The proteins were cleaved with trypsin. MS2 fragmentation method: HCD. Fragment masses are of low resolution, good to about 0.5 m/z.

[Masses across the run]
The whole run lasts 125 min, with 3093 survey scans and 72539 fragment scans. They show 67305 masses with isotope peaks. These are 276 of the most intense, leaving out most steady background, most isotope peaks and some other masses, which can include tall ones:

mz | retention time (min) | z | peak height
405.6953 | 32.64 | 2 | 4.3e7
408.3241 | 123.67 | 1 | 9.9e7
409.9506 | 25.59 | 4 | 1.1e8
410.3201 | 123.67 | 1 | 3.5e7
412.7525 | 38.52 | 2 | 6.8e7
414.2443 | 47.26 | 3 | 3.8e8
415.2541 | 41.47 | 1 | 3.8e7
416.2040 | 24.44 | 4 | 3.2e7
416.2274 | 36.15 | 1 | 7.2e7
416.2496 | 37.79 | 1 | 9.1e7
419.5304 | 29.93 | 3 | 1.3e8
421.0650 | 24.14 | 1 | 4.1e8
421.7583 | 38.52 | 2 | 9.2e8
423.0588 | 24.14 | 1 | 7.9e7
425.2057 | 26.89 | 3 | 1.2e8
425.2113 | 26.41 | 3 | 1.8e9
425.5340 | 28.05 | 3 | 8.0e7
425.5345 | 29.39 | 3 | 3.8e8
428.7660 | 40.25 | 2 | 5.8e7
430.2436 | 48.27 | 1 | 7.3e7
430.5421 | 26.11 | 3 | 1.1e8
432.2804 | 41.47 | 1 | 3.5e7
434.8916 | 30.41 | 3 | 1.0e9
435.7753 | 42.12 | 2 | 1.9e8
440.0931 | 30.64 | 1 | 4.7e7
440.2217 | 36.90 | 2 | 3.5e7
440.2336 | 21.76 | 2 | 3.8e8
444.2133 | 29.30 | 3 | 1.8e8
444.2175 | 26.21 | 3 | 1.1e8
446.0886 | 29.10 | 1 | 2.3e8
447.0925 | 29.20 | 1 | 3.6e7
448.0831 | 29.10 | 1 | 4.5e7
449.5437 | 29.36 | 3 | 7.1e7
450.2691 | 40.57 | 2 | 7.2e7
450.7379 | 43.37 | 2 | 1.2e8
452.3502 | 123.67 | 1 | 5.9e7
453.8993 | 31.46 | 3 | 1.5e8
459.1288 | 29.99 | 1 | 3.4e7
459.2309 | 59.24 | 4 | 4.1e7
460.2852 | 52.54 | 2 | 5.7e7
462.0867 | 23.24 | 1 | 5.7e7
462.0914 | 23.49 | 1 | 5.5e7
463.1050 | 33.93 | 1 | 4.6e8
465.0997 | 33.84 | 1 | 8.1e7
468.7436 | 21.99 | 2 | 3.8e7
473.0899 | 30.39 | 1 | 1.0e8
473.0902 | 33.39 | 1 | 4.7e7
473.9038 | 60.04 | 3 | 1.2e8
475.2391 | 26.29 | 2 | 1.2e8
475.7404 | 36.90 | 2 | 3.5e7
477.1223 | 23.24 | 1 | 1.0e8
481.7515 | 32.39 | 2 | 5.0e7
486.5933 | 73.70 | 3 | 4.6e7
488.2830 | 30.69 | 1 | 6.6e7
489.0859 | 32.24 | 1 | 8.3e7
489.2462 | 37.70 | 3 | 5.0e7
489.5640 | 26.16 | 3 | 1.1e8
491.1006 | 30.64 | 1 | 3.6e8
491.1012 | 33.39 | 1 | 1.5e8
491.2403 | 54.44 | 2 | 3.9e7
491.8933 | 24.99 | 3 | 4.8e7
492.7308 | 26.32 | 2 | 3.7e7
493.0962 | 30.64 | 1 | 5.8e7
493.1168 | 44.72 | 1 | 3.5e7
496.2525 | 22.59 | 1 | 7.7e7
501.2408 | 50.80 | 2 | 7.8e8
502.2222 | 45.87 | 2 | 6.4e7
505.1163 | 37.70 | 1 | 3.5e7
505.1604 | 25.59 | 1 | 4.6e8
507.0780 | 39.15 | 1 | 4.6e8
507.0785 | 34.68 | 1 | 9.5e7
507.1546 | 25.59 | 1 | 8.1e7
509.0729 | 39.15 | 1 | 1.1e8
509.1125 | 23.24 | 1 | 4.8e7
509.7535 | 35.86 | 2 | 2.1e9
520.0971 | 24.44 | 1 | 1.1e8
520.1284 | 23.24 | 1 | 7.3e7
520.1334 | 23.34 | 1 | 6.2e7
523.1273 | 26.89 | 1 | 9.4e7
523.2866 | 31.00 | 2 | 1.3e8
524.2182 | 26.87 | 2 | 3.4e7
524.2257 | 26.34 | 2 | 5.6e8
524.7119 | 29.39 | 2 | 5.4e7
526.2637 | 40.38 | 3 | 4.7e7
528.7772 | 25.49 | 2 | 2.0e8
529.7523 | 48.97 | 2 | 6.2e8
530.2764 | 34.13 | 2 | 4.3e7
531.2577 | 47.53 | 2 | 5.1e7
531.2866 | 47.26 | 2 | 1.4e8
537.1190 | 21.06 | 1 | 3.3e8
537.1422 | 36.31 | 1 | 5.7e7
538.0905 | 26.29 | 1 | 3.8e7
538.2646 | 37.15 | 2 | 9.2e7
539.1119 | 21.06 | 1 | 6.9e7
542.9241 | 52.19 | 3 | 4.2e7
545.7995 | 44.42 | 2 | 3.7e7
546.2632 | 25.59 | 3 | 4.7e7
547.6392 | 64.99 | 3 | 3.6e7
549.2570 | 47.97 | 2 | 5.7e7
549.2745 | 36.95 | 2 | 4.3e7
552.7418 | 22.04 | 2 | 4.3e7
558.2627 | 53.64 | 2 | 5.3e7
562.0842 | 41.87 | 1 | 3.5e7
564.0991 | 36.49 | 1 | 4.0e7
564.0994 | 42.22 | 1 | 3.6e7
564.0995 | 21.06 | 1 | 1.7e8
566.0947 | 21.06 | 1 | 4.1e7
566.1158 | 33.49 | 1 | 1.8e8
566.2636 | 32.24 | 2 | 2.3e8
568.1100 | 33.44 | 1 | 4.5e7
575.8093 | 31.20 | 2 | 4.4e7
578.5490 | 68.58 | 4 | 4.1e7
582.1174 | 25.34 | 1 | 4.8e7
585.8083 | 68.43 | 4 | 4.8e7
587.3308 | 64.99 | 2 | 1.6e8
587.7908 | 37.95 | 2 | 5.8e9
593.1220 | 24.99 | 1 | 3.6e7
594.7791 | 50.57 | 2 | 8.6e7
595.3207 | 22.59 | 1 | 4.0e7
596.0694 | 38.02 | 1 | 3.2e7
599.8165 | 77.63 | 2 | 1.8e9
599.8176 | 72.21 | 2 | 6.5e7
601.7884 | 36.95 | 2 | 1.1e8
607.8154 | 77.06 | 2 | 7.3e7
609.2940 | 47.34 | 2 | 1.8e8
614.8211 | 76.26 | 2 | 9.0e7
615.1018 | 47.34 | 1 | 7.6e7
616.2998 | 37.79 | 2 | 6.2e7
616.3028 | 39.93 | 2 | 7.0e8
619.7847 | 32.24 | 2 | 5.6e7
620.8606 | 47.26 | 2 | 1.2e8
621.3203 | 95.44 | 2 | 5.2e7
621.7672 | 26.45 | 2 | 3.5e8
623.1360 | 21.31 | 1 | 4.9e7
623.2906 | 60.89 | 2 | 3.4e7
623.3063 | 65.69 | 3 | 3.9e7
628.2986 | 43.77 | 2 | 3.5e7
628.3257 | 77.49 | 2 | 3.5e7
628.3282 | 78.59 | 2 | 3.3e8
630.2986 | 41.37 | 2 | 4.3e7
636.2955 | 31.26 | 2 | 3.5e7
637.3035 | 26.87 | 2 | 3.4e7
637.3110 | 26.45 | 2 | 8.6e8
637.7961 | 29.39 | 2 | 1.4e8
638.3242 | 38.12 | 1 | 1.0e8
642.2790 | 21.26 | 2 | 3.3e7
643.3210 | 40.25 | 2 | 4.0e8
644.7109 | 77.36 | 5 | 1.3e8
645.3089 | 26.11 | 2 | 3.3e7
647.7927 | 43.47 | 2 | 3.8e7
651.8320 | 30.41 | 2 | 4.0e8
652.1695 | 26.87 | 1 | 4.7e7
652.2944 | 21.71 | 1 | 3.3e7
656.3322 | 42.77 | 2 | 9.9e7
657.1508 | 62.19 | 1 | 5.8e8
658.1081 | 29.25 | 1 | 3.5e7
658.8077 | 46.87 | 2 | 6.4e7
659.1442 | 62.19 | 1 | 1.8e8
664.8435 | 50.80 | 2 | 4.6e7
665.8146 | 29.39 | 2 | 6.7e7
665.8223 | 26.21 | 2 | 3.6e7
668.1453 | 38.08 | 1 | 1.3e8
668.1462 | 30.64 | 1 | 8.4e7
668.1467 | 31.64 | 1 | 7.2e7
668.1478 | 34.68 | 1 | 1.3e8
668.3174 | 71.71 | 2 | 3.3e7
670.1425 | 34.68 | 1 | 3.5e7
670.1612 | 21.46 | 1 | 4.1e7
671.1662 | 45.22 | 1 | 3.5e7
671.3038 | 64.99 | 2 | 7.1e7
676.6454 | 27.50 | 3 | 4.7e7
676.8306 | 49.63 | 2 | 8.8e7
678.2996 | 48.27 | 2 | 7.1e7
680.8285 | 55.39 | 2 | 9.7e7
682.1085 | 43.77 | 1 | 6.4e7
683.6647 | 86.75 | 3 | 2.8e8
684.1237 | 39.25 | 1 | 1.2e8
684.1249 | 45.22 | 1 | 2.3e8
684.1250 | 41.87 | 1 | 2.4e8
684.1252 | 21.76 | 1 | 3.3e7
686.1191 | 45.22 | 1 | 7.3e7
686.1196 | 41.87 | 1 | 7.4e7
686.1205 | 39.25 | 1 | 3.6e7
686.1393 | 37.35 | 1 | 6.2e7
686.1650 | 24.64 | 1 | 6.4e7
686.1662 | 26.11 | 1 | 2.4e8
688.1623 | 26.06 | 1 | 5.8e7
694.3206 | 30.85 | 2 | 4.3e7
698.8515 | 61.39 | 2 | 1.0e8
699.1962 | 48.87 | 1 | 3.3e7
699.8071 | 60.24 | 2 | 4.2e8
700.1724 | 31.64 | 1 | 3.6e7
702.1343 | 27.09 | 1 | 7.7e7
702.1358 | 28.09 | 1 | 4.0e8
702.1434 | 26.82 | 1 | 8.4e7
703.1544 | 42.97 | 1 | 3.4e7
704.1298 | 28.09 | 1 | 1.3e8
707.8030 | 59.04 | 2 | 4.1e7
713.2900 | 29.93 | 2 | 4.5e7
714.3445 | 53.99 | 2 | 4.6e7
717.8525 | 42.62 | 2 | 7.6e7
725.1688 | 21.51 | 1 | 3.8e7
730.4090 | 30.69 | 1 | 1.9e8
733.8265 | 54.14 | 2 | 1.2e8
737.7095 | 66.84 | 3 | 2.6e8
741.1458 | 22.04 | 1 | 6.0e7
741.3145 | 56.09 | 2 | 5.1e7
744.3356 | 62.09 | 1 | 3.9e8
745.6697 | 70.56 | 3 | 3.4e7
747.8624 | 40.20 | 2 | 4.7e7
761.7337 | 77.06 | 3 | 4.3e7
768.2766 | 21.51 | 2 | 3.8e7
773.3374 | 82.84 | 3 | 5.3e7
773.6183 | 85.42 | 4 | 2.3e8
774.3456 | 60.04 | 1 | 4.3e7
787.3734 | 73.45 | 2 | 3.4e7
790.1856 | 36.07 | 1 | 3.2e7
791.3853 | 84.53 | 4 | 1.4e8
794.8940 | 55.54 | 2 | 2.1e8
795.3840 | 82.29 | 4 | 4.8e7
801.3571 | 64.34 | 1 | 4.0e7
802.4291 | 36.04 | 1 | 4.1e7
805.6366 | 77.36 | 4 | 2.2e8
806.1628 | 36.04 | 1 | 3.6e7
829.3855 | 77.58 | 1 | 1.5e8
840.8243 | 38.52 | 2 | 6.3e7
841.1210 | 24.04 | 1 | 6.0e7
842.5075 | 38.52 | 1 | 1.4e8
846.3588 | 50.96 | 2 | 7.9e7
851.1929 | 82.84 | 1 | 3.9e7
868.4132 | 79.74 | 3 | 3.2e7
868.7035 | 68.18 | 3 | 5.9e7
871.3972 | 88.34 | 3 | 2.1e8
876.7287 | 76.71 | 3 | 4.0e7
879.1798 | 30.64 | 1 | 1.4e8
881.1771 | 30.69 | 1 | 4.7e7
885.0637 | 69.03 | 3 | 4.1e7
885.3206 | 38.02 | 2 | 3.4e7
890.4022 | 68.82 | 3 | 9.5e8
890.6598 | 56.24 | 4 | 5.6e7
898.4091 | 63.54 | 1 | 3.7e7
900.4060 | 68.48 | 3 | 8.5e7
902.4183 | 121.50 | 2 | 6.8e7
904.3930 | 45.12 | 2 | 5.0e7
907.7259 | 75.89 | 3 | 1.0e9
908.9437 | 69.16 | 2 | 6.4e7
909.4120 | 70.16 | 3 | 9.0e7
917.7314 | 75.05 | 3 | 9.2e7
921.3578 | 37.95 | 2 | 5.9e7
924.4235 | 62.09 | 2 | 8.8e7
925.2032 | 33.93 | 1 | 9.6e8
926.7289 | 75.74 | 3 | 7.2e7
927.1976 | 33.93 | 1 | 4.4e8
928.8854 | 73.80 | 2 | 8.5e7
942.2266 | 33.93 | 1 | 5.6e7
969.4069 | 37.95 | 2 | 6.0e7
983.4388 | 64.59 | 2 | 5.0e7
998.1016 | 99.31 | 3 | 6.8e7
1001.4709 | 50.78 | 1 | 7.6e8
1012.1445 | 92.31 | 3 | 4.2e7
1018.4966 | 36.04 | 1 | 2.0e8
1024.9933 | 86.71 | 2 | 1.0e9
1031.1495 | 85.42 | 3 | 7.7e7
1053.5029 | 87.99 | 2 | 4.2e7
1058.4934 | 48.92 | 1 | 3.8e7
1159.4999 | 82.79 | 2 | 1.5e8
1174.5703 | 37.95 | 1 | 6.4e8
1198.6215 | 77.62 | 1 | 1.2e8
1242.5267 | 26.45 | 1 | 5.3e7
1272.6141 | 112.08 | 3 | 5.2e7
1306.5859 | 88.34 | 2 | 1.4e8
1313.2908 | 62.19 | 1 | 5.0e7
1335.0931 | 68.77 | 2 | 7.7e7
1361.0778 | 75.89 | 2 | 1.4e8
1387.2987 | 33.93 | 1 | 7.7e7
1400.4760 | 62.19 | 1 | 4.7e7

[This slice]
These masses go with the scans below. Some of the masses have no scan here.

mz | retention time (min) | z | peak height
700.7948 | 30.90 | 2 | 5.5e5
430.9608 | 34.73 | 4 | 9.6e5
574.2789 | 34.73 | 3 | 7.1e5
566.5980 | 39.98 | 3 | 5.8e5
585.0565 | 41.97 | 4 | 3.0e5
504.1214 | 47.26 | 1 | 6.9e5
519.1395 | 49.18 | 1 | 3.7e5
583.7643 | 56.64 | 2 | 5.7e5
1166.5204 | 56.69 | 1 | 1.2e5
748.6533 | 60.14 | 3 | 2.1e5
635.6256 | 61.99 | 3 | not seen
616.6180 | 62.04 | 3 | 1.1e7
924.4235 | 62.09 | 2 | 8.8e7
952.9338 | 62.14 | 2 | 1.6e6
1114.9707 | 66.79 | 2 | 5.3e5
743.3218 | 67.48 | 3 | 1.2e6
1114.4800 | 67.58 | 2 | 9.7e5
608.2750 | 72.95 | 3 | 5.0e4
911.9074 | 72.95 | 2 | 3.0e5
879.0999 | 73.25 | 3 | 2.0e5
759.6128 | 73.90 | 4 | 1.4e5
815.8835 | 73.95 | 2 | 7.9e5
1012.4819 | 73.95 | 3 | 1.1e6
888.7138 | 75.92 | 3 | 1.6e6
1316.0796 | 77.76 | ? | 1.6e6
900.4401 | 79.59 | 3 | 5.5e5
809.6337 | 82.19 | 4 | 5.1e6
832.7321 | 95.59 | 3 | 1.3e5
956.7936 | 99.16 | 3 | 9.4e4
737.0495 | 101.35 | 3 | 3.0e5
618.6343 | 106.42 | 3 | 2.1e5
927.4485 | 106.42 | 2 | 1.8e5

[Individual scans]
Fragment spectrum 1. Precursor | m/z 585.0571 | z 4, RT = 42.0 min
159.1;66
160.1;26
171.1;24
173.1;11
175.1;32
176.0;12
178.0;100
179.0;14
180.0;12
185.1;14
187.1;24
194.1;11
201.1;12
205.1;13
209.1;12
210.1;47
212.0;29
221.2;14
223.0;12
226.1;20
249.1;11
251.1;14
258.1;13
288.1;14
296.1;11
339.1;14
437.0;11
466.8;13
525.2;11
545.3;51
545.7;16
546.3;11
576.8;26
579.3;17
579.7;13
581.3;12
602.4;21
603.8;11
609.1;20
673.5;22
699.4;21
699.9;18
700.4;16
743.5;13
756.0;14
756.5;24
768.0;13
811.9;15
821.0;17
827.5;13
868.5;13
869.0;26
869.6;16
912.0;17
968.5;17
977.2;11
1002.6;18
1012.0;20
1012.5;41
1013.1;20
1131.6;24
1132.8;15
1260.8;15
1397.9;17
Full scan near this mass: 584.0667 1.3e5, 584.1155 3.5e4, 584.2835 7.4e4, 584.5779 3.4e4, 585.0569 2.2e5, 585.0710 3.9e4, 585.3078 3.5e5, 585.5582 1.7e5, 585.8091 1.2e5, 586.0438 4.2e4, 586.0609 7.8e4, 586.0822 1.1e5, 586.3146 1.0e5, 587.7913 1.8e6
Identified fragments: y1 175.1; y2 288.1; y4 545.3; y5 673.5; y8 1002.6; y9 1131.6; y10 1260.8; y11 1397.9; y11+++ 466.8; y12++ 756.0; y14++ 868.5; y14+++ 579.7; y15++ 912.0; y17++ 1012.0; b5++ 258.1; b6 602.4; b8 827.5; b11++ 603.8; b7 or y11++ 699.4; y9 isotope 1132.8
Proposed sequence: KSVAESPQLHEEESLKEQLR
Match confidence: near certain, 99%

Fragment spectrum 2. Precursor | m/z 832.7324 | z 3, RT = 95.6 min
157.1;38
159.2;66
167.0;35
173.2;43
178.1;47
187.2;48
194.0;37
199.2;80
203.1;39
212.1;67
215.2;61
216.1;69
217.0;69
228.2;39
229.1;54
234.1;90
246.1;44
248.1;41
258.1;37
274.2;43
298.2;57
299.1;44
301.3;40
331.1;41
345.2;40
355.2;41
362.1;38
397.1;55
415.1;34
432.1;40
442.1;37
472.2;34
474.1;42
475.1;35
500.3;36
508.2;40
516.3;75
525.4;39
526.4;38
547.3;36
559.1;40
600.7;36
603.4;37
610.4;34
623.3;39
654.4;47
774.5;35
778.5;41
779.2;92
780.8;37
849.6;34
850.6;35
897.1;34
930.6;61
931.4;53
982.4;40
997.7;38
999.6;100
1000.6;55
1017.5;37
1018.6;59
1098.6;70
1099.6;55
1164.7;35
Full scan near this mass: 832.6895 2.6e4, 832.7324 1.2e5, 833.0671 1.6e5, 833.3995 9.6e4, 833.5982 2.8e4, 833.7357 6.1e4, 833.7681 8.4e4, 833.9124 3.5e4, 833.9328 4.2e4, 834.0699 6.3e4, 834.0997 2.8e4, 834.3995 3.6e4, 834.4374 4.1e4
Identified fragments: y2 234.1; y3 362.1; y7 778.5; b2 199.2; b3 298.2; b4 397.1; b5 525.4; b6 654.4; b8 930.6; b9 1017.5; b11++ 623.3
Proposed sequence: TPVVQEFESVELSC[+57.0215]IITDSQTN
Match confidence: very likely, 90%

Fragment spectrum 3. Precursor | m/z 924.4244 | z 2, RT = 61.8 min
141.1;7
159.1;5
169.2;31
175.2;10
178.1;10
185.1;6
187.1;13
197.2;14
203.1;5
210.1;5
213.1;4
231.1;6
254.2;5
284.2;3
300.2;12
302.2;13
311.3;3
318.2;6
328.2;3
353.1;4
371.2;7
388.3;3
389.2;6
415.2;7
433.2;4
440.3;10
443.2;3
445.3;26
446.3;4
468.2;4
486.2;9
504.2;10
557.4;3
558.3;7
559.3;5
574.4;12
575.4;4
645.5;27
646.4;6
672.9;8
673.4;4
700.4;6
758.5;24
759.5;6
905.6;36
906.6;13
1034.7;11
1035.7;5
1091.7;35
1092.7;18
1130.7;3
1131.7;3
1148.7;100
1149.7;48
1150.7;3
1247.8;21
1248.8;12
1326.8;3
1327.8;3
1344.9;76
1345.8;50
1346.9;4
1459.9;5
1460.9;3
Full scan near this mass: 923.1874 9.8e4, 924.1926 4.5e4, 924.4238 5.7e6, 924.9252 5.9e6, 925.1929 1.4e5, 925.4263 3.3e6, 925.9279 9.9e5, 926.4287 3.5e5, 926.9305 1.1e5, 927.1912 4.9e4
Identified fragments: y1 175.2; y4 388.3; y5 445.3; y6 574.4; y7 645.5; y8 758.5; y9 905.6; y10 1034.7; y11 1091.7; y12 1148.7; y13 1247.8; y14 1344.9; y14++ 672.9; y15 1459.9; b2 187.1; b3 302.2; b4 389.2; b5 504.2; b7 700.4; y6-NH3 557.4; y12-H2O 1130.7; y12-NH3 1131.7; y14-H2O 1326.8; y14-NH3 1327.8; b2-H2O 169.2; b3-H2O 284.2; b4-H2O 371.2; b5-H2O 486.2; a2 159.1; y5 isotope 446.3; y6 isotope 575.4; y7 isotope 646.4; y8 isotope 759.5; y9 isotope 906.6; y10 isotope 1035.7; y11 isotope 1092.7; y12 isotope 1149.7; y13 isotope 1248.8; y14 isotope 1345.8; y15 isotope 1460.9
Proposed sequence: ADDSDPVGGEFLAEGGGVR
Match confidence: near certain, 99%

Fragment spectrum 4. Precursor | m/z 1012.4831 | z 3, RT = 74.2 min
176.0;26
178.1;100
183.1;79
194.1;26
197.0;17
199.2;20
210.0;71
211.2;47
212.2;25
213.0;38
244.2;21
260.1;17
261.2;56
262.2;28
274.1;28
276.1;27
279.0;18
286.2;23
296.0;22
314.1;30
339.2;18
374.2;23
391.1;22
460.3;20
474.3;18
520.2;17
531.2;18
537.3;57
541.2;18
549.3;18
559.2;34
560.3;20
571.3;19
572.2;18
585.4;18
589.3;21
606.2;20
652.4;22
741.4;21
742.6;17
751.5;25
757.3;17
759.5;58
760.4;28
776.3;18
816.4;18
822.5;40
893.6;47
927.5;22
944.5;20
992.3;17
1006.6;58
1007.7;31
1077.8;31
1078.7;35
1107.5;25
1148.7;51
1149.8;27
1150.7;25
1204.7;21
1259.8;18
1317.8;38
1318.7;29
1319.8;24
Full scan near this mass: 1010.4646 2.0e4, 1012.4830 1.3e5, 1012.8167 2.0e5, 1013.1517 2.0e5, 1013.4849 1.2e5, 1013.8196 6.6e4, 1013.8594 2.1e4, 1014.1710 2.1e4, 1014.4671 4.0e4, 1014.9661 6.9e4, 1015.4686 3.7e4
Identified fragments: y2 261.2; y3 374.2; y4 537.3; y5 652.4; y6 751.5; y7 822.5; y8 893.6; y9 1006.6; y10 1077.8; y11 1148.7; b4 339.2; b7 759.5; b9 927.5; b12 1317.8; b17++ 944.5; b21++ 1107.5; y2-NH3 244.2; b7-H2O 741.4; a2 183.1; b7 isotope 760.4; y9 isotope 1007.7; y11 isotope 1149.8; b12 isotope 1318.7
Proposed sequence: PIAGYKEPAC[+57.0215]DDPDTEQAALAAVDYINK
Match confidence: near certain, 99%

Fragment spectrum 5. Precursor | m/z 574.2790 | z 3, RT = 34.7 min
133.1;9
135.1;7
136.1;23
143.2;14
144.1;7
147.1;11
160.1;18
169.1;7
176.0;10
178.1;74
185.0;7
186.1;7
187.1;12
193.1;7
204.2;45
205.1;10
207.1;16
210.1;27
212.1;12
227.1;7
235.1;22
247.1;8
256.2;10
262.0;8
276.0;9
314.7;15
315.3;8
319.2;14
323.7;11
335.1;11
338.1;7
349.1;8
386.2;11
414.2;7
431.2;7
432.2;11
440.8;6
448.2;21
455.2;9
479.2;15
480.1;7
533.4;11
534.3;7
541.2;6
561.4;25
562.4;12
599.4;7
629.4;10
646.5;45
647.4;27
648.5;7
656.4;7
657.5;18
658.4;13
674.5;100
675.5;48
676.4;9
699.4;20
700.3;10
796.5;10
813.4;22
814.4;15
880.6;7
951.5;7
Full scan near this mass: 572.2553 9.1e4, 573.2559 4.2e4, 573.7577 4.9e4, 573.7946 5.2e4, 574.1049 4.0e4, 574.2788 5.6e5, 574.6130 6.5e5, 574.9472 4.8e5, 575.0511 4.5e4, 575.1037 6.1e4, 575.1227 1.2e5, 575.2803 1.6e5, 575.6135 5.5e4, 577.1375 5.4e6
Identified fragments: y1 147.1; y2 204.2; y3 319.2; y4 479.2; y6 699.4; y7 813.4; b3 448.2; b4 561.4; b5 674.5; b6++ 386.2; y2-H2O 186.1; y2-NH3 187.1; b3-NH3 431.2; b5-H2O 656.4; b5-NH3 657.5; immonium Y 136.1; b4 isotope 562.4; b5 isotope 675.5; y6 isotope 700.3
Proposed sequence: QYRLIPHNGYC[+57.0215]DGK
Match confidence: near certain, 99%

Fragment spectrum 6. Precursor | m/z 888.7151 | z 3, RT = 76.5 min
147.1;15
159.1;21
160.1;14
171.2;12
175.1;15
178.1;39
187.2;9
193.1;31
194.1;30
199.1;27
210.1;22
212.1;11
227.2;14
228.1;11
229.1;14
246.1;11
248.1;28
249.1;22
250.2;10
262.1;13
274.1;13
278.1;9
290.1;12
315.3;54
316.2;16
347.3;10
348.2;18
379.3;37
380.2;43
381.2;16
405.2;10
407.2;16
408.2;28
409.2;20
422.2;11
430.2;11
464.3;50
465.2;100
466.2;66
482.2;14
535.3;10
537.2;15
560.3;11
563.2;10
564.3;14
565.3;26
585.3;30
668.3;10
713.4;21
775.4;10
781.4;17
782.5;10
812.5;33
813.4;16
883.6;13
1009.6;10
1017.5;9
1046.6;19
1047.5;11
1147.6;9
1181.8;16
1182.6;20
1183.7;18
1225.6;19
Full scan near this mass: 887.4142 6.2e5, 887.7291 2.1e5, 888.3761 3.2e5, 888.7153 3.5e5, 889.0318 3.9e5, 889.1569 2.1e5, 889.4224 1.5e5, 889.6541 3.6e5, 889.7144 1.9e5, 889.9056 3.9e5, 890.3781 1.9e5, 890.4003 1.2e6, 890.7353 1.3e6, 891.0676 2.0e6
Identified fragments: y1 175.1; y3 422.2; y4 585.3; y5 713.4; y6 812.5; y7 883.6; y8 1046.6; y9 1147.6; b4 482.2; b5 668.3; b6 781.4; b8 1009.6; b10 1225.6; y3-NH3 405.2; b2-H2O 212.1; b4-H2O 464.3; b4-NH3 465.2; immonium W 159.1; b6 isotope 782.5; y6 isotope 813.4; y8 isotope 1047.5
Proposed sequence: NDDHWIIDTDYETYAVQYSC[+57.0215]R
Match confidence: near certain, 99%

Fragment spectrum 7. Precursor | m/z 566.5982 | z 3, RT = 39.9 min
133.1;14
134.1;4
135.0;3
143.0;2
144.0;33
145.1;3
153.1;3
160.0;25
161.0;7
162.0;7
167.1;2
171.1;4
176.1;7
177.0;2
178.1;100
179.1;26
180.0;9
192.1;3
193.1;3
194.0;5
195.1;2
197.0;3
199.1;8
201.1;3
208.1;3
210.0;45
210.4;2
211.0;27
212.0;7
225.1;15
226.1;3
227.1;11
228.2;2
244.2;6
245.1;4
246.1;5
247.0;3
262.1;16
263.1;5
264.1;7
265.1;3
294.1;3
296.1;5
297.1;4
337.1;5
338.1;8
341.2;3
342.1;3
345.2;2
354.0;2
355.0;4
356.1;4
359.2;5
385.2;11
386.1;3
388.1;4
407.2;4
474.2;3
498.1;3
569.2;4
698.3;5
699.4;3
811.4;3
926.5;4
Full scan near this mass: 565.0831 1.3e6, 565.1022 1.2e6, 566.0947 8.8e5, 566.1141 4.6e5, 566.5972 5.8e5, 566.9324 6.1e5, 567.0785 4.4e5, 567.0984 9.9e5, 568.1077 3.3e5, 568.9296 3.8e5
Identified fragments: y1 133.1; y2 262.1; y3 359.2; b2 225.1; b3 385.2; b4 498.1; b5 569.2; b6 698.3; b7 811.4; b8 926.5; y3-H2O 341.2; b3 isotope 386.1; b6 isotope 699.4
Proposed sequence: SHC[+57.0215]IAEIDKDAVPEN
Match confidence: very likely, 90%

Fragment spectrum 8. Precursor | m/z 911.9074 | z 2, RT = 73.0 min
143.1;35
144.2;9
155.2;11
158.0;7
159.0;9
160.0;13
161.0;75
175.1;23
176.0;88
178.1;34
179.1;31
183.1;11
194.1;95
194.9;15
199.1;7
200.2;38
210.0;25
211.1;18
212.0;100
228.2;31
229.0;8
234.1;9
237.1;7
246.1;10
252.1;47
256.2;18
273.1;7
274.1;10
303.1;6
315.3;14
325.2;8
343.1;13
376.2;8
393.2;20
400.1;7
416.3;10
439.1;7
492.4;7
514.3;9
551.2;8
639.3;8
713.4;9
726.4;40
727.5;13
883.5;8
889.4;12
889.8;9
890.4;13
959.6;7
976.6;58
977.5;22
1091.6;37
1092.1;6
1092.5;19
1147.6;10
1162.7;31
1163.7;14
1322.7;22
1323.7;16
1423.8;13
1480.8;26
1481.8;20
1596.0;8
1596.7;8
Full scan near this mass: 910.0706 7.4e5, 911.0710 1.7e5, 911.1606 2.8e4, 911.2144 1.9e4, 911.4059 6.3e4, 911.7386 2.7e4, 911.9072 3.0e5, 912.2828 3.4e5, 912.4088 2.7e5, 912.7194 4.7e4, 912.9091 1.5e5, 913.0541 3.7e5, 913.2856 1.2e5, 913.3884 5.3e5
Identified fragments: y1 175.1; y2 246.1; y3 393.2; y4 492.4; y5 639.3; y6 726.4; y7 889.4; y8 976.6; y9 1091.6; y10 1162.7; y11 1322.7; y12 1423.8; y13 1480.8; b2 228.2; b3 343.1; b4 400.1; y3-NH3 376.2; y8-NH3 959.6; b3-H2O 325.2; a2 200.2; a3 315.3; y6 isotope 727.5; y8 isotope 977.5; y10 isotope 1163.7; y11 isotope 1323.7; y13 isotope 1481.8
Proposed sequence: NLDGTC[+57.0215]ADSYSFVFAR
Match confidence: near certain, 99%

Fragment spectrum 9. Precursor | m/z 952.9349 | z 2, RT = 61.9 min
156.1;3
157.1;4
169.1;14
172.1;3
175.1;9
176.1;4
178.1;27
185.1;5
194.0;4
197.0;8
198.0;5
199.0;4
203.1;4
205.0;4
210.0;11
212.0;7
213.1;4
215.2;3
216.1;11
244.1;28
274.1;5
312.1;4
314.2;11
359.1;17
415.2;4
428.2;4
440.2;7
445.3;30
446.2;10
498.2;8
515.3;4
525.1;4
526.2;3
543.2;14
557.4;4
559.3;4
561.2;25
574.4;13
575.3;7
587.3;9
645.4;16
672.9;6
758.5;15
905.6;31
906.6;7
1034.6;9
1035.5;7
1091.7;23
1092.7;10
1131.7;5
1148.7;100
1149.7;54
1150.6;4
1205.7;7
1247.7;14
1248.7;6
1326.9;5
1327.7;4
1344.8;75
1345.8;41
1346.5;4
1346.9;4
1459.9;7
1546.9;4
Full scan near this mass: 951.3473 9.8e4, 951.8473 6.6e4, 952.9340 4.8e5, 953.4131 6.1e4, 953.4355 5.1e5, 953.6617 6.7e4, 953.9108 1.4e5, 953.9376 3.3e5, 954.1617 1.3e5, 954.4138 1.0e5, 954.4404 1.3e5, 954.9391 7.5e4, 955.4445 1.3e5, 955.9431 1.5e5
Compared with scan 3, the neutral mass is about 57.02 Da heavier. Recurring here: that scan's y9, y10, y11, y12, y13, y14, y14++ and y15. Moved by the same mass: scan 3's b2 to 244.1, b3 to 359.1, b4 to 446.2, b5 to 561.2.
Identified fragments: y1 175.1; y2 274.1; y5 445.3; y6 574.4; y7 645.4; y8 758.5; y9 905.6; y10 1034.6; y11 1091.7; y12 1148.7; y13 1247.7; y14 1344.8; y14++ 672.9; y15 1459.9; y16 1546.9; b2 244.1; b3 359.1; b4 446.2; b5 561.2; y6-NH3 557.4; y12-NH3 1131.7; y14-H2O 1326.9; b4-H2O 428.2; b5-H2O 543.2; a2 216.1; y6 isotope 575.3; y9 isotope 906.6; y10 isotope 1035.5; y11 isotope 1092.7; y12 isotope 1149.7; y13 isotope 1248.7; y14 isotope 1345.8
Proposed sequence: [+57.0215]-ADDSDPVGGEFLAEGGGVR
Match confidence: likely, 65%
Also possible: AD[+57.0215]DSDPVGGEFLAEGGGVR - long shot, 5%
Localization is not certain.

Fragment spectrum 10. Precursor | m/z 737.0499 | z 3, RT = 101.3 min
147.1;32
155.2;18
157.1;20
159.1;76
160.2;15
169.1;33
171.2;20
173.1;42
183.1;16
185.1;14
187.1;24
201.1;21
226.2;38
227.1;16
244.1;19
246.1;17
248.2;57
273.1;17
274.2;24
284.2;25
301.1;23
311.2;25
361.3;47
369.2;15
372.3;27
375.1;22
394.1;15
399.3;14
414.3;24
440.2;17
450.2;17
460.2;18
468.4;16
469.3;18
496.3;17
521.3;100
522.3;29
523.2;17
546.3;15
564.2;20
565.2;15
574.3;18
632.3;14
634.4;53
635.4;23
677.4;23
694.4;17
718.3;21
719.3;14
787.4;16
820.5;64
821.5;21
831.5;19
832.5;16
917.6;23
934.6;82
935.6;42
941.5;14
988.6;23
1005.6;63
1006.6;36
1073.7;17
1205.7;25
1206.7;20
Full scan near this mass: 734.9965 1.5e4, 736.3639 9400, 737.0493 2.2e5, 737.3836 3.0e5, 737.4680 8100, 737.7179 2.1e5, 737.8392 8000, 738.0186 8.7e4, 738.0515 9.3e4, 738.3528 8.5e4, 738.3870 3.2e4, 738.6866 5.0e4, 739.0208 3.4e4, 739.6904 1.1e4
Identified fragments: no assignments
Proposed sequence: not identified

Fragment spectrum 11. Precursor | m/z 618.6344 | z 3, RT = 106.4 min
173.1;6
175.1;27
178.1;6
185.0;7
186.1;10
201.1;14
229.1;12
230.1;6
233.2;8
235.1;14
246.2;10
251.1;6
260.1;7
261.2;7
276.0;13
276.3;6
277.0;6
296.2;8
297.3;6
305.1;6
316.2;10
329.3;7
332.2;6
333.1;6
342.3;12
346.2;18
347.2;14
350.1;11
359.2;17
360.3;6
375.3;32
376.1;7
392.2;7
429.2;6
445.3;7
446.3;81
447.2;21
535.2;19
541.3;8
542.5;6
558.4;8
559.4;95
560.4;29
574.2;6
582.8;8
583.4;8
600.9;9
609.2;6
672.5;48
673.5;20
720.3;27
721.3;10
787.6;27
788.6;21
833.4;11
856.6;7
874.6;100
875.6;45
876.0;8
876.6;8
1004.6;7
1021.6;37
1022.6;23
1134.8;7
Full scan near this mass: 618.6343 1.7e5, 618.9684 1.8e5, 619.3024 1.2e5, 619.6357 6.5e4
Identified fragments: y1 175.1; y2 246.2; y3 359.2; y4 446.3; y5 559.4; y6 672.5; y7 787.6; y8 874.6; y9 1021.6; y10 1134.8; b2 276.3; b3 375.3; b4 535.2; b6 720.3; b7 833.4; y2-NH3 229.1; y3-NH3 342.3; y5-H2O 541.3; y8-H2O 856.6; y9-NH3 1004.6; b5-H2O 574.2; b10-H2O++ 582.8; y3 isotope 360.3; b3 isotope 376.1; y4 isotope 447.2; y5 isotope 560.4; y6 isotope 673.5; b6 isotope 721.3; y8 isotope 875.6; y9 isotope 1022.6
Proposed sequence: C[+57.0215]DVC[+57.0215]GQLFSDLLSLAR
Match confidence: near certain, 99%

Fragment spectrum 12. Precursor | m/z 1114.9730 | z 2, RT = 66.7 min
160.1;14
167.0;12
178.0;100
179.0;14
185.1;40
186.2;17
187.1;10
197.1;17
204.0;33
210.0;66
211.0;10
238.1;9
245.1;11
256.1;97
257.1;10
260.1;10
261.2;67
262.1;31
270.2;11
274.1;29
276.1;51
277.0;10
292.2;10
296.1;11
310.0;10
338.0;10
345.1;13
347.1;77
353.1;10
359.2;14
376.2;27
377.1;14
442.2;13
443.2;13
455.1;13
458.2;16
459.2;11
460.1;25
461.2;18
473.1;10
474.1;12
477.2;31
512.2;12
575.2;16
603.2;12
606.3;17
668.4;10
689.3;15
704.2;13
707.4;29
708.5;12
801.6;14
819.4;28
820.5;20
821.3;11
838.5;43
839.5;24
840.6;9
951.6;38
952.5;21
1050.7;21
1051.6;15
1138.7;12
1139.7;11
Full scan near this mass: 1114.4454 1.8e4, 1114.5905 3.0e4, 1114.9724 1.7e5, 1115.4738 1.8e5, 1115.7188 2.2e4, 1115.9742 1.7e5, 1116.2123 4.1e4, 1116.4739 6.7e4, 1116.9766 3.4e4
Identified fragments: y2 261.2; y3 376.2; y4 477.2; y5 606.3; y6 707.4; y7 838.5; y8 951.6; y9 1050.7; b2 276.1; b3 347.1; b4 460.1; b5 575.2; b6 704.2; b7 819.4; y3-NH3 359.2; y6-H2O 689.3; b4-H2O 442.2; y6 isotope 708.5; y7 isotope 839.5; y8 isotope 952.5; y9 isotope 1051.6
Proposed sequence: DC[+57.0215]ALDEDTC[+57.0215]VVIMTETN[+0.9840]NK
Match confidence: likely, 65%
Also possible: DC[+57.0215]ALDEDTC[+57.0215]VVIMTETNN[+0.9840]K - long shot, 35%
Localization is not certain.

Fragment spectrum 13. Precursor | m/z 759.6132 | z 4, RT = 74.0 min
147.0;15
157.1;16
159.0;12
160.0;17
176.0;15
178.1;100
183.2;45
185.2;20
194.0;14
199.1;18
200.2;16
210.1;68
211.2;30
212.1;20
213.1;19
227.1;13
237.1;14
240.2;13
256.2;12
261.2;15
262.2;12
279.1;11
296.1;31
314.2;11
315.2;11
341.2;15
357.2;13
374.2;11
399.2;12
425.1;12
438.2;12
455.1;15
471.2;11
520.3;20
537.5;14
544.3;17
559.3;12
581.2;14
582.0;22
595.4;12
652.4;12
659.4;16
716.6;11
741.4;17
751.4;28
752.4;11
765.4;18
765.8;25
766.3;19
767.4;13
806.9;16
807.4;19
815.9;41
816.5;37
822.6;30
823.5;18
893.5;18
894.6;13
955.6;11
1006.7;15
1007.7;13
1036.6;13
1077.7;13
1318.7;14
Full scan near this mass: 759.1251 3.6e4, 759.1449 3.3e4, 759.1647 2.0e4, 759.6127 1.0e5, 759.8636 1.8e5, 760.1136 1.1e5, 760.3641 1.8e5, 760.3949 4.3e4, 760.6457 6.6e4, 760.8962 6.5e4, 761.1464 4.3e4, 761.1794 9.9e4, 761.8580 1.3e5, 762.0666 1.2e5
The same neutral mass as scan 4, in a different charge state and at about the same time. Recurring here: scan 4's y3, y4, y5, y6, y7, y8, y9 and y10.
Identified fragments: y1 147.0; y2 261.2; y3 374.2; y4 537.5; y5 652.4; y6 751.4; y7 822.6; y8 893.5; y9 1006.7; y10 1077.7; b10++ 544.3; b12++ 659.4; b14++ 765.8; b15++ 815.9; y3-NH3 357.2; y4-NH3 520.3; b7-H2O 741.4; b15-H2O++ 806.9; a2 183.2; y6 isotope 752.4; y7 isotope 823.5
Proposed sequence: PIAGYKEPAC[+57.0215]DDPDTEQAALAAVDYINK
Match confidence: near certain, 99%

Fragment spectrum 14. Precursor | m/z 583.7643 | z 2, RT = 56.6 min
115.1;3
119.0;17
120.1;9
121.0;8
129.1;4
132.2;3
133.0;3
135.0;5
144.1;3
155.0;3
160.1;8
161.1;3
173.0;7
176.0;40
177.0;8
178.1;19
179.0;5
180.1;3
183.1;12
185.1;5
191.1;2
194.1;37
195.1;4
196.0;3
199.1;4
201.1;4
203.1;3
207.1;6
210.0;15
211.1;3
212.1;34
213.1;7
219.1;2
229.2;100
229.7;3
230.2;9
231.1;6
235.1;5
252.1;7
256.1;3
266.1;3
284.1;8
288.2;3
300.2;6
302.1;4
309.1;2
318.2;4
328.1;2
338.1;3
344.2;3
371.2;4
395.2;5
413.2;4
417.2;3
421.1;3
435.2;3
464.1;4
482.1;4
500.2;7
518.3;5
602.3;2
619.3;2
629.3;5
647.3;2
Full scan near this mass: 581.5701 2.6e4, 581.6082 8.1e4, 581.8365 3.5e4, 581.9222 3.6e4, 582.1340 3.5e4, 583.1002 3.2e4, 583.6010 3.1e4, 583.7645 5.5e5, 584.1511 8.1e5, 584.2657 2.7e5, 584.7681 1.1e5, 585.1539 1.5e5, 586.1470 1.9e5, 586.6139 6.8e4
Identified fragments: y1 132.2; y2 229.2; y3 344.2; b2 201.1; b3 302.1; b5 518.3; b2-H2O 183.1; b3-H2O 284.1; b5-H2O 500.2; b6-H2O 647.3; a2 173.0
Proposed sequence: EATESFASDPI
Match confidence: near certain, 98%

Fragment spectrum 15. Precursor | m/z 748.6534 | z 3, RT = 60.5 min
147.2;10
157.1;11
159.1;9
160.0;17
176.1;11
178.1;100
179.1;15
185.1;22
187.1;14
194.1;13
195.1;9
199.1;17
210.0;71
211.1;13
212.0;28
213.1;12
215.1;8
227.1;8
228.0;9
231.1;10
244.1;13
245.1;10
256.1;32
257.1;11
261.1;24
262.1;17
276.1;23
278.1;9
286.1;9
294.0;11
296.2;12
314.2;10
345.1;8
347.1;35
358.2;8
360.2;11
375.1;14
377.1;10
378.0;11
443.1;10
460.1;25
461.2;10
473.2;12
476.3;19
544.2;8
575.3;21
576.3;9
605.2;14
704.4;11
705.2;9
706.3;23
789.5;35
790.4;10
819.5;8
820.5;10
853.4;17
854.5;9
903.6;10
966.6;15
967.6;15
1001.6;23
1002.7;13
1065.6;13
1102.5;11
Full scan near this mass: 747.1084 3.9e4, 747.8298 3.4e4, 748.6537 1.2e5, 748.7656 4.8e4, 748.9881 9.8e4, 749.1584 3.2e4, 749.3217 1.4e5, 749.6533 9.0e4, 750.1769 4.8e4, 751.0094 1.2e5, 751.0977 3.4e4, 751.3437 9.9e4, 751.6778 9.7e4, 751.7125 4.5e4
Identified fragments: y1 147.2; y2 261.1; y3 375.1; y4 476.3; y5 605.2; y6 706.3; y7 853.4; y8 966.6; y9 1065.6; b2 276.1; b3 347.1; b4 460.1; b5 575.3; b14++ 820.5; y2-NH3 244.1; y3-NH3 358.2; b6 or y12-H2O++ 704.4; b4 isotope 461.2; b5 isotope 576.3; y7 isotope 854.5
Proposed sequence: DC[+57.0215]ALDEDTC[+57.0215]VVIM[+15.9949]TETNNK
Match confidence: near certain, 99%

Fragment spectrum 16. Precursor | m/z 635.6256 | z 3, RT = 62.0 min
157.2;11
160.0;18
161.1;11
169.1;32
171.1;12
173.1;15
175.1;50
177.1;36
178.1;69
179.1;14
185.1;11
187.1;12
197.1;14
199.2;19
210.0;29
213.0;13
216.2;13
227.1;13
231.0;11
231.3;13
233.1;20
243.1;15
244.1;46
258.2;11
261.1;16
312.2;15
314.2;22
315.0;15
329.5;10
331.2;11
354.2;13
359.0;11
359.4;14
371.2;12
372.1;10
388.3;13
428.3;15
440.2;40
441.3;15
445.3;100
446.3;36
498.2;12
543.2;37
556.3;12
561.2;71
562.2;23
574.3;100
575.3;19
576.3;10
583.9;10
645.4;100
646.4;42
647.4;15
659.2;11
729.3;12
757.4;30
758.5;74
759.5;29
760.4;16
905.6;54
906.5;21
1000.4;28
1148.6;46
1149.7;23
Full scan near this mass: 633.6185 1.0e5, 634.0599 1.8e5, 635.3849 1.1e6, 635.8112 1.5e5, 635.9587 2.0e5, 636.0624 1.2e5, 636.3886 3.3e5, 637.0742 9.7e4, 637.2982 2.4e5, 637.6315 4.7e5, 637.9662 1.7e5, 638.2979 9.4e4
Identified fragments: no assignments
Proposed sequence: no reliable match

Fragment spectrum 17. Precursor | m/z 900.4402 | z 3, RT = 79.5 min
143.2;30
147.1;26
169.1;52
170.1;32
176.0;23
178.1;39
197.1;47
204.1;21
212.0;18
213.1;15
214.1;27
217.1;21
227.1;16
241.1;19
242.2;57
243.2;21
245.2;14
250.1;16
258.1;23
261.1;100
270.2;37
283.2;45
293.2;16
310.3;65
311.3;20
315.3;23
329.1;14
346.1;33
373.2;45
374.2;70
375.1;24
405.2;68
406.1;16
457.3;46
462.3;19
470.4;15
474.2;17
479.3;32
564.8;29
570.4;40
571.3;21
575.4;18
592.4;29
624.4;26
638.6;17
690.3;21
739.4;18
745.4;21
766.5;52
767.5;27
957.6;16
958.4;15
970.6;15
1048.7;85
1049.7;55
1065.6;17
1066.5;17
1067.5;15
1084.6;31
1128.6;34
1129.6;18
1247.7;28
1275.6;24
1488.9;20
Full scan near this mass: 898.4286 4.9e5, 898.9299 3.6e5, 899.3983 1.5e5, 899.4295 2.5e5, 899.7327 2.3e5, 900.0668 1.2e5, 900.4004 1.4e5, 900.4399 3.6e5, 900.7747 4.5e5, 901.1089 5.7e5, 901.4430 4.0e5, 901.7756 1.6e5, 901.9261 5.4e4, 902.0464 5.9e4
Identified fragments: y1 147.1; y2 310.3; y3 457.3; y4 570.4; y6 766.5; y9 1048.7; b2 258.1; b3 405.2; b6 745.4; b6++ 373.2; b8 957.6; b8++ 479.3; b10 1128.6; b10++ 564.8; b11 1275.6; b11++ 638.6; b13 1488.9; b19++ 1065.6; y2-NH3 293.2; a4 474.2; b3 isotope 406.1; y6 isotope 767.5; y9 isotope 1049.7; b10 isotope 1129.6
Proposed sequence: C[+57.0215]PFPSRPDNGFVNYPANPVLFYK
Match confidence: near certain, 99%

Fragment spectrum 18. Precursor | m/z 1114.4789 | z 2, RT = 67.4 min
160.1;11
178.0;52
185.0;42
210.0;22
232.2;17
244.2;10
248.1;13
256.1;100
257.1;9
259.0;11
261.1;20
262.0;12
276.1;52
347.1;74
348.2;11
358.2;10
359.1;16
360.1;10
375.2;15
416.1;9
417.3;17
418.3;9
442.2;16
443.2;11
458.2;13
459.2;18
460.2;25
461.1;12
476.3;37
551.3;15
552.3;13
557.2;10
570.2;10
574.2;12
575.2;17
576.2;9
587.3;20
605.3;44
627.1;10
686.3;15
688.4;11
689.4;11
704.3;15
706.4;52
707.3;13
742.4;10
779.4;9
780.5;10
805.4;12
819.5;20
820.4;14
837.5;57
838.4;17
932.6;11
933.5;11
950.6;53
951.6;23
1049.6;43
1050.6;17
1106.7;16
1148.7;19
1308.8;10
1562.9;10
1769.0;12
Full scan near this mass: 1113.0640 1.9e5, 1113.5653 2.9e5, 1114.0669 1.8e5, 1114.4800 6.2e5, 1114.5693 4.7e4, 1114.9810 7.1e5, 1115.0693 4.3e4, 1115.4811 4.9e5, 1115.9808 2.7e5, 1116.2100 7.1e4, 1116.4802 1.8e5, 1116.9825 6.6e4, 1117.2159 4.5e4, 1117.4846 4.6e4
Relative to scan 15, the neutral mass is about 16.00 Da lighter. The peaks in common include scan 15's b3, b4, b5, y2, y3, y4, y5 and y6. Moved by the same mass: scan 15's y7 to 837.5, y8 to 950.6, y9 to 1049.6.
Identified fragments: y2 261.1; y3 375.2; y4 476.3; y5 605.3; y6 706.4; y7 837.5; y8 950.6; y9 1049.6; y10 1148.7; y11 1308.8; y15 1769.0; b2 276.1; b3 347.1; b4 460.2; b5 575.2; b6 704.3; y2-NH3 244.2; y3-NH3 358.2; y4-H2O 458.2; y4-NH3 459.2; y5-H2O 587.3; y6-H2O 688.4; b4-H2O 442.2; b5-H2O 557.2; b6-H2O 686.3; a2 248.1; y16-H2O++ or y8-H2O 932.6; y6 isotope 707.3; y7 isotope 838.4; y8 isotope 951.6; y9 isotope 1050.6
Proposed sequence: DC[+57.0215]ALDEDTC[+57.0215]VVIMTETNNK
Match confidence: near certain, 99%

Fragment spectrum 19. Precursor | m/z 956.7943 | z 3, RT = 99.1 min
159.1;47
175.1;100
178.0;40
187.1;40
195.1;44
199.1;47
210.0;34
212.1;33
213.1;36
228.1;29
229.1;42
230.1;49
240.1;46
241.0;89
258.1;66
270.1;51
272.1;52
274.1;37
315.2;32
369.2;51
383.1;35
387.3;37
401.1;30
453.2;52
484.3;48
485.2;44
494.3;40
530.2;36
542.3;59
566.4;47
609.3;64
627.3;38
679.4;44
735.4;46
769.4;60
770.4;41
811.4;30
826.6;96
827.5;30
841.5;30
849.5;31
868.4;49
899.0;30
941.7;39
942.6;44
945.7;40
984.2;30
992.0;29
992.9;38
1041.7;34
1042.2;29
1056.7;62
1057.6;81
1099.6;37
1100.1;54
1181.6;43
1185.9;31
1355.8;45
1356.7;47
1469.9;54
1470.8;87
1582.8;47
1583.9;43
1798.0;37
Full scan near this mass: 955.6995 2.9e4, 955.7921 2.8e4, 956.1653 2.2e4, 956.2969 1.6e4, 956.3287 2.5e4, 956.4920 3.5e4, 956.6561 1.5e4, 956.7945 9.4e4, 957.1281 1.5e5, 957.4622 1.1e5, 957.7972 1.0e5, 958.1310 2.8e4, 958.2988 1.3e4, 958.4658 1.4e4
Identified fragments: y1 175.1; y3 453.2; y4 566.4; y5 679.4; y6 826.6; y7 941.7; y8 1056.7; y11 1355.8; y12 1469.9; y12++ 735.4; y13 1582.8; y15++ 899.0; y16++ 992.0; y17++ 1041.7; b2 258.1; b3 387.3; a2 230.1; immonium W 159.1; y6 isotope 827.5; y11 isotope 1356.7; y13 isotope 1583.9
Proposed sequence: QEEDGIDVWTLLNGNKDDFLIYDR
Match confidence: near certain, 99%

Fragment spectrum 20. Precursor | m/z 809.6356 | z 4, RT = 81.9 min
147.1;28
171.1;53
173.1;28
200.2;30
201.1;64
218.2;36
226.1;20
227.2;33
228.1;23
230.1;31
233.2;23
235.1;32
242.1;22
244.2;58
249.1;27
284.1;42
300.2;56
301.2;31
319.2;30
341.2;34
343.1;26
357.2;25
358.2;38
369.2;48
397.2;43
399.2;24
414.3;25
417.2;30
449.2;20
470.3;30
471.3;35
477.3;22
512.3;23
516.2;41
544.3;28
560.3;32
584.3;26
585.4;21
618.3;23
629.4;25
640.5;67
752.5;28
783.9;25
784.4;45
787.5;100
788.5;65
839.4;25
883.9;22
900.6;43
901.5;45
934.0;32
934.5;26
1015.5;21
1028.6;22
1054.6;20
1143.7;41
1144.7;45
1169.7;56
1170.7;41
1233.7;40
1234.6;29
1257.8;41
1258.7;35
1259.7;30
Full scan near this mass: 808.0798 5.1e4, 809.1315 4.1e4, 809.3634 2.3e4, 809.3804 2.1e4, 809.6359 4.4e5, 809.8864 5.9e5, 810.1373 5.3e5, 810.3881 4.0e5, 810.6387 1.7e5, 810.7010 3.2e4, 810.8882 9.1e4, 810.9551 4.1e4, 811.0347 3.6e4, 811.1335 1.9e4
Identified fragments: y1 147.1; y2 218.2; y3 319.2; y11 1233.7; y14++ 783.9; y16++ 883.9; b2 244.2; b4 470.3; b6 640.5; b7 787.5; b8 900.6; b9 1028.6; b10 1143.7; b11 1257.8; b11++ 629.4; y2-H2O 200.2; b2-H2O 226.1; b3 or y6++ 341.2; b7 isotope 788.5; y11 isotope 1234.6; b11 isotope 1258.7
Proposed sequence: KDPEGLFLQDNIVAEFSVDENGHMC[+57.0215]ATAK
Match confidence: near certain, 99%

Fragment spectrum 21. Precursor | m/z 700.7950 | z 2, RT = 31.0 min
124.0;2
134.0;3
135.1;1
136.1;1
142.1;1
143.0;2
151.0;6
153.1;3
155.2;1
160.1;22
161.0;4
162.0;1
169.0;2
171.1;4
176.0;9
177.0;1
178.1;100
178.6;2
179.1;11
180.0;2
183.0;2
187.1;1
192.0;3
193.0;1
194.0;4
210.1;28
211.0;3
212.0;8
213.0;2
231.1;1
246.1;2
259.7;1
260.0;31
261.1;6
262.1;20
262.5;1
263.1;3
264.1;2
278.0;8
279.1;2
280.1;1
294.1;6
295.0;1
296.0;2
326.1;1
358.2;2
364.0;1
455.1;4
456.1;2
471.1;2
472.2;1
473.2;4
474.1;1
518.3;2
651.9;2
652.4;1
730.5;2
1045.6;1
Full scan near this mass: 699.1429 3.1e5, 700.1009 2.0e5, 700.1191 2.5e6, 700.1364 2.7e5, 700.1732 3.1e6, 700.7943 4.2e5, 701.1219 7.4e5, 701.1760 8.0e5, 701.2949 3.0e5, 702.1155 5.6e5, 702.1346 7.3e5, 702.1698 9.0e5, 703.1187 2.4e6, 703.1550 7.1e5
Identified fragments: y4 358.2
Proposed sequence: EETYTC[+57.0215]VC[+57.0215]PGGK
Match confidence: toss-up, 60%

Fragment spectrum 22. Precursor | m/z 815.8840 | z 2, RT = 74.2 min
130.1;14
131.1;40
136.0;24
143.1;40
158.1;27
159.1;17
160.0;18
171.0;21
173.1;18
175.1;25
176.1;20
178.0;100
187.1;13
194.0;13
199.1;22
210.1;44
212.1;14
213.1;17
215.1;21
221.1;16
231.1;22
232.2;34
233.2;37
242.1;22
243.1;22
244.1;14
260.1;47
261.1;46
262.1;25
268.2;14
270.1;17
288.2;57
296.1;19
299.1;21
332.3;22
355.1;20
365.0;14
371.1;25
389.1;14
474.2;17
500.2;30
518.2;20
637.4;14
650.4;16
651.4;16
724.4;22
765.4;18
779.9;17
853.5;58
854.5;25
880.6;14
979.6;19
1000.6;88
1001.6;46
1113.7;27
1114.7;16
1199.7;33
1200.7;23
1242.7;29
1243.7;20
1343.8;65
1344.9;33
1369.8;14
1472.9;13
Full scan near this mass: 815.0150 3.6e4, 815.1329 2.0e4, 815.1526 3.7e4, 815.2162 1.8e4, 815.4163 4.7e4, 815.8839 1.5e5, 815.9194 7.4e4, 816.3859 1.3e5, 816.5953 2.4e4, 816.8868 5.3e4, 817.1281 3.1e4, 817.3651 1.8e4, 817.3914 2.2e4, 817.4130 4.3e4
Identified fragments: y1 175.1; y2 232.2; y4 474.2; y5 637.4; y6 724.4; y7 853.5; y8 1000.6; y9 1113.7; y10 1242.7; y11 1343.8; y12 1472.9; b2 288.2; b3 389.1; b4 518.2; y1-NH3 158.1; y2-NH3 215.1; b3-H2O 371.1; b4-H2O 500.2; a1 131.1; a2 260.1; y7 isotope 854.5; y8 isotope 1001.6; y9 isotope 1114.7; y10 isotope 1243.7; y11 isotope 1344.9
Proposed sequence: [+57.0215]-TETELFESYIEGR
Match confidence: likely, 70%
Also possible: TE[+57.0215]TELFESYIEGR - long shot, 5%
Localization is not certain.

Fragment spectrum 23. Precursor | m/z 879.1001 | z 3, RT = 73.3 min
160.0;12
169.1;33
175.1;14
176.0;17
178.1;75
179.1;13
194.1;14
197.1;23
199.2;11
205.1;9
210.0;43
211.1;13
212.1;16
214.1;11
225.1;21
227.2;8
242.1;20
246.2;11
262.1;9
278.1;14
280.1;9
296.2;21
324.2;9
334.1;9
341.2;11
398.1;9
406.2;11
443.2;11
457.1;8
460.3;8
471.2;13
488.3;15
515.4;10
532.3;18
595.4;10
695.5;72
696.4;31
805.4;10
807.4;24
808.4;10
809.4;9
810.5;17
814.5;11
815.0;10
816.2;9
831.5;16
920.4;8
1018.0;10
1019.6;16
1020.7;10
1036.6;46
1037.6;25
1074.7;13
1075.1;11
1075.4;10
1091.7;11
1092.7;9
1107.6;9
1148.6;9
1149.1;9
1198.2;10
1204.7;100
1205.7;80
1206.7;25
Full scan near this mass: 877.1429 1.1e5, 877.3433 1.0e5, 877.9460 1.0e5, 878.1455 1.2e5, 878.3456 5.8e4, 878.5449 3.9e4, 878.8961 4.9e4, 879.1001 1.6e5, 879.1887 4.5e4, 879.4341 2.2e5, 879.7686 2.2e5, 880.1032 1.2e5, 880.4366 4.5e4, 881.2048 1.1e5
Identified fragments: y1 175.1; y4 532.3; y6 810.5; y8 1036.6; y9 1107.6; y10 1204.7; y14++ 814.5; y17++ 1018.0; y18++ 1074.7; y21+++ 831.5; b2 242.1; b3 341.2; b4 488.3; y4-NH3 515.4; y8-NH3 1019.6; a2 214.1; y5 or y12++ 695.5; y8-NH3 isotope 1020.7; y8 isotope 1037.6; y10 isotope 1205.7
Proposed sequence: [+57.0215]-SPVFLYEDHTGKPAPEDYPLFR
Match confidence: toss-up, 50%

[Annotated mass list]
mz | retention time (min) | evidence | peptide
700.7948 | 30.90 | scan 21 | EETYTC[+57.0215]VC[+57.0215]PGGK (uncertain)
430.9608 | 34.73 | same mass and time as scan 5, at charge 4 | QYRLIPHNGYC[+57.0215]DGK
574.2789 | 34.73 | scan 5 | QYRLIPHNGYC[+57.0215]DGK
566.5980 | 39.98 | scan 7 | SHC[+57.0215]IAEIDKDAVPEN
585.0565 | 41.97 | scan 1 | KSVAESPQLHEEESLKEQLR
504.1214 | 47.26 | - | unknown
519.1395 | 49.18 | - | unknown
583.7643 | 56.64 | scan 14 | EATESFASDPI
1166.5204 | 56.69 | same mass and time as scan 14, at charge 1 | EATESFASDPI
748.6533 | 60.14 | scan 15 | DC[+57.0215]ALDEDTC[+57.0215]VVIM[+15.9949]TETNNK
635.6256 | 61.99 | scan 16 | unknown
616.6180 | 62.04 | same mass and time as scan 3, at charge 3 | ADDSDPVGGEFLAEGGGVR
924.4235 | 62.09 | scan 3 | ADDSDPVGGEFLAEGGGVR
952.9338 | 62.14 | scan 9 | [+57.0215]-ADDSDPVGGEFLAEGGGVR (uncertain)
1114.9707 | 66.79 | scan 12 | DC[+57.0215]ALDEDTC[+57.0215]VVIMTETN[+0.9840]NK (site uncertain)
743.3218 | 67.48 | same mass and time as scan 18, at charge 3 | DC[+57.0215]ALDEDTC[+57.0215]VVIMTETNNK
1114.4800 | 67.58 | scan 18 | DC[+57.0215]ALDEDTC[+57.0215]VVIMTETNNK
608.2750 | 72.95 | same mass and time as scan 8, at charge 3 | NLDGTC[+57.0215]ADSYSFVFAR
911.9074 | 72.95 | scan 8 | NLDGTC[+57.0215]ADSYSFVFAR
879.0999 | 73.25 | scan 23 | [+57.0215]-SPVFLYEDHTGKPAPEDYPLFR (uncertain)
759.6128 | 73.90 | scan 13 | PIAGYKEPAC[+57.0215]DDPDTEQAALAAVDYINK
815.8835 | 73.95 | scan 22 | [+57.0215]-TETELFESYIEGR (uncertain)
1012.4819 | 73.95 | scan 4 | PIAGYKEPAC[+57.0215]DDPDTEQAALAAVDYINK
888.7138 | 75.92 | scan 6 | NDDHWIIDTDYETYAVQYSC[+57.0215]R
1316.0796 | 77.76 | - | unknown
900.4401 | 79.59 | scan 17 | C[+57.0215]PFPSRPDNGFVNYPANPVLFYK
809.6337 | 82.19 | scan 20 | KDPEGLFLQDNIVAEFSVDENGHMC[+57.0215]ATAK
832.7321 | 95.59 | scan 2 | TPVVQEFESVELSC[+57.0215]IITDSQTN
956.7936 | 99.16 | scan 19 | QEEDGIDVWTLLNGNKDDFLIYDR
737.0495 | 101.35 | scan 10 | unknown
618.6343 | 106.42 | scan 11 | C[+57.0215]DVC[+57.0215]GQLFSDLLSLAR
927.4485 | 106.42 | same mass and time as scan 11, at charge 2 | C[+57.0215]DVC[+57.0215]GQLFSDLLSLAR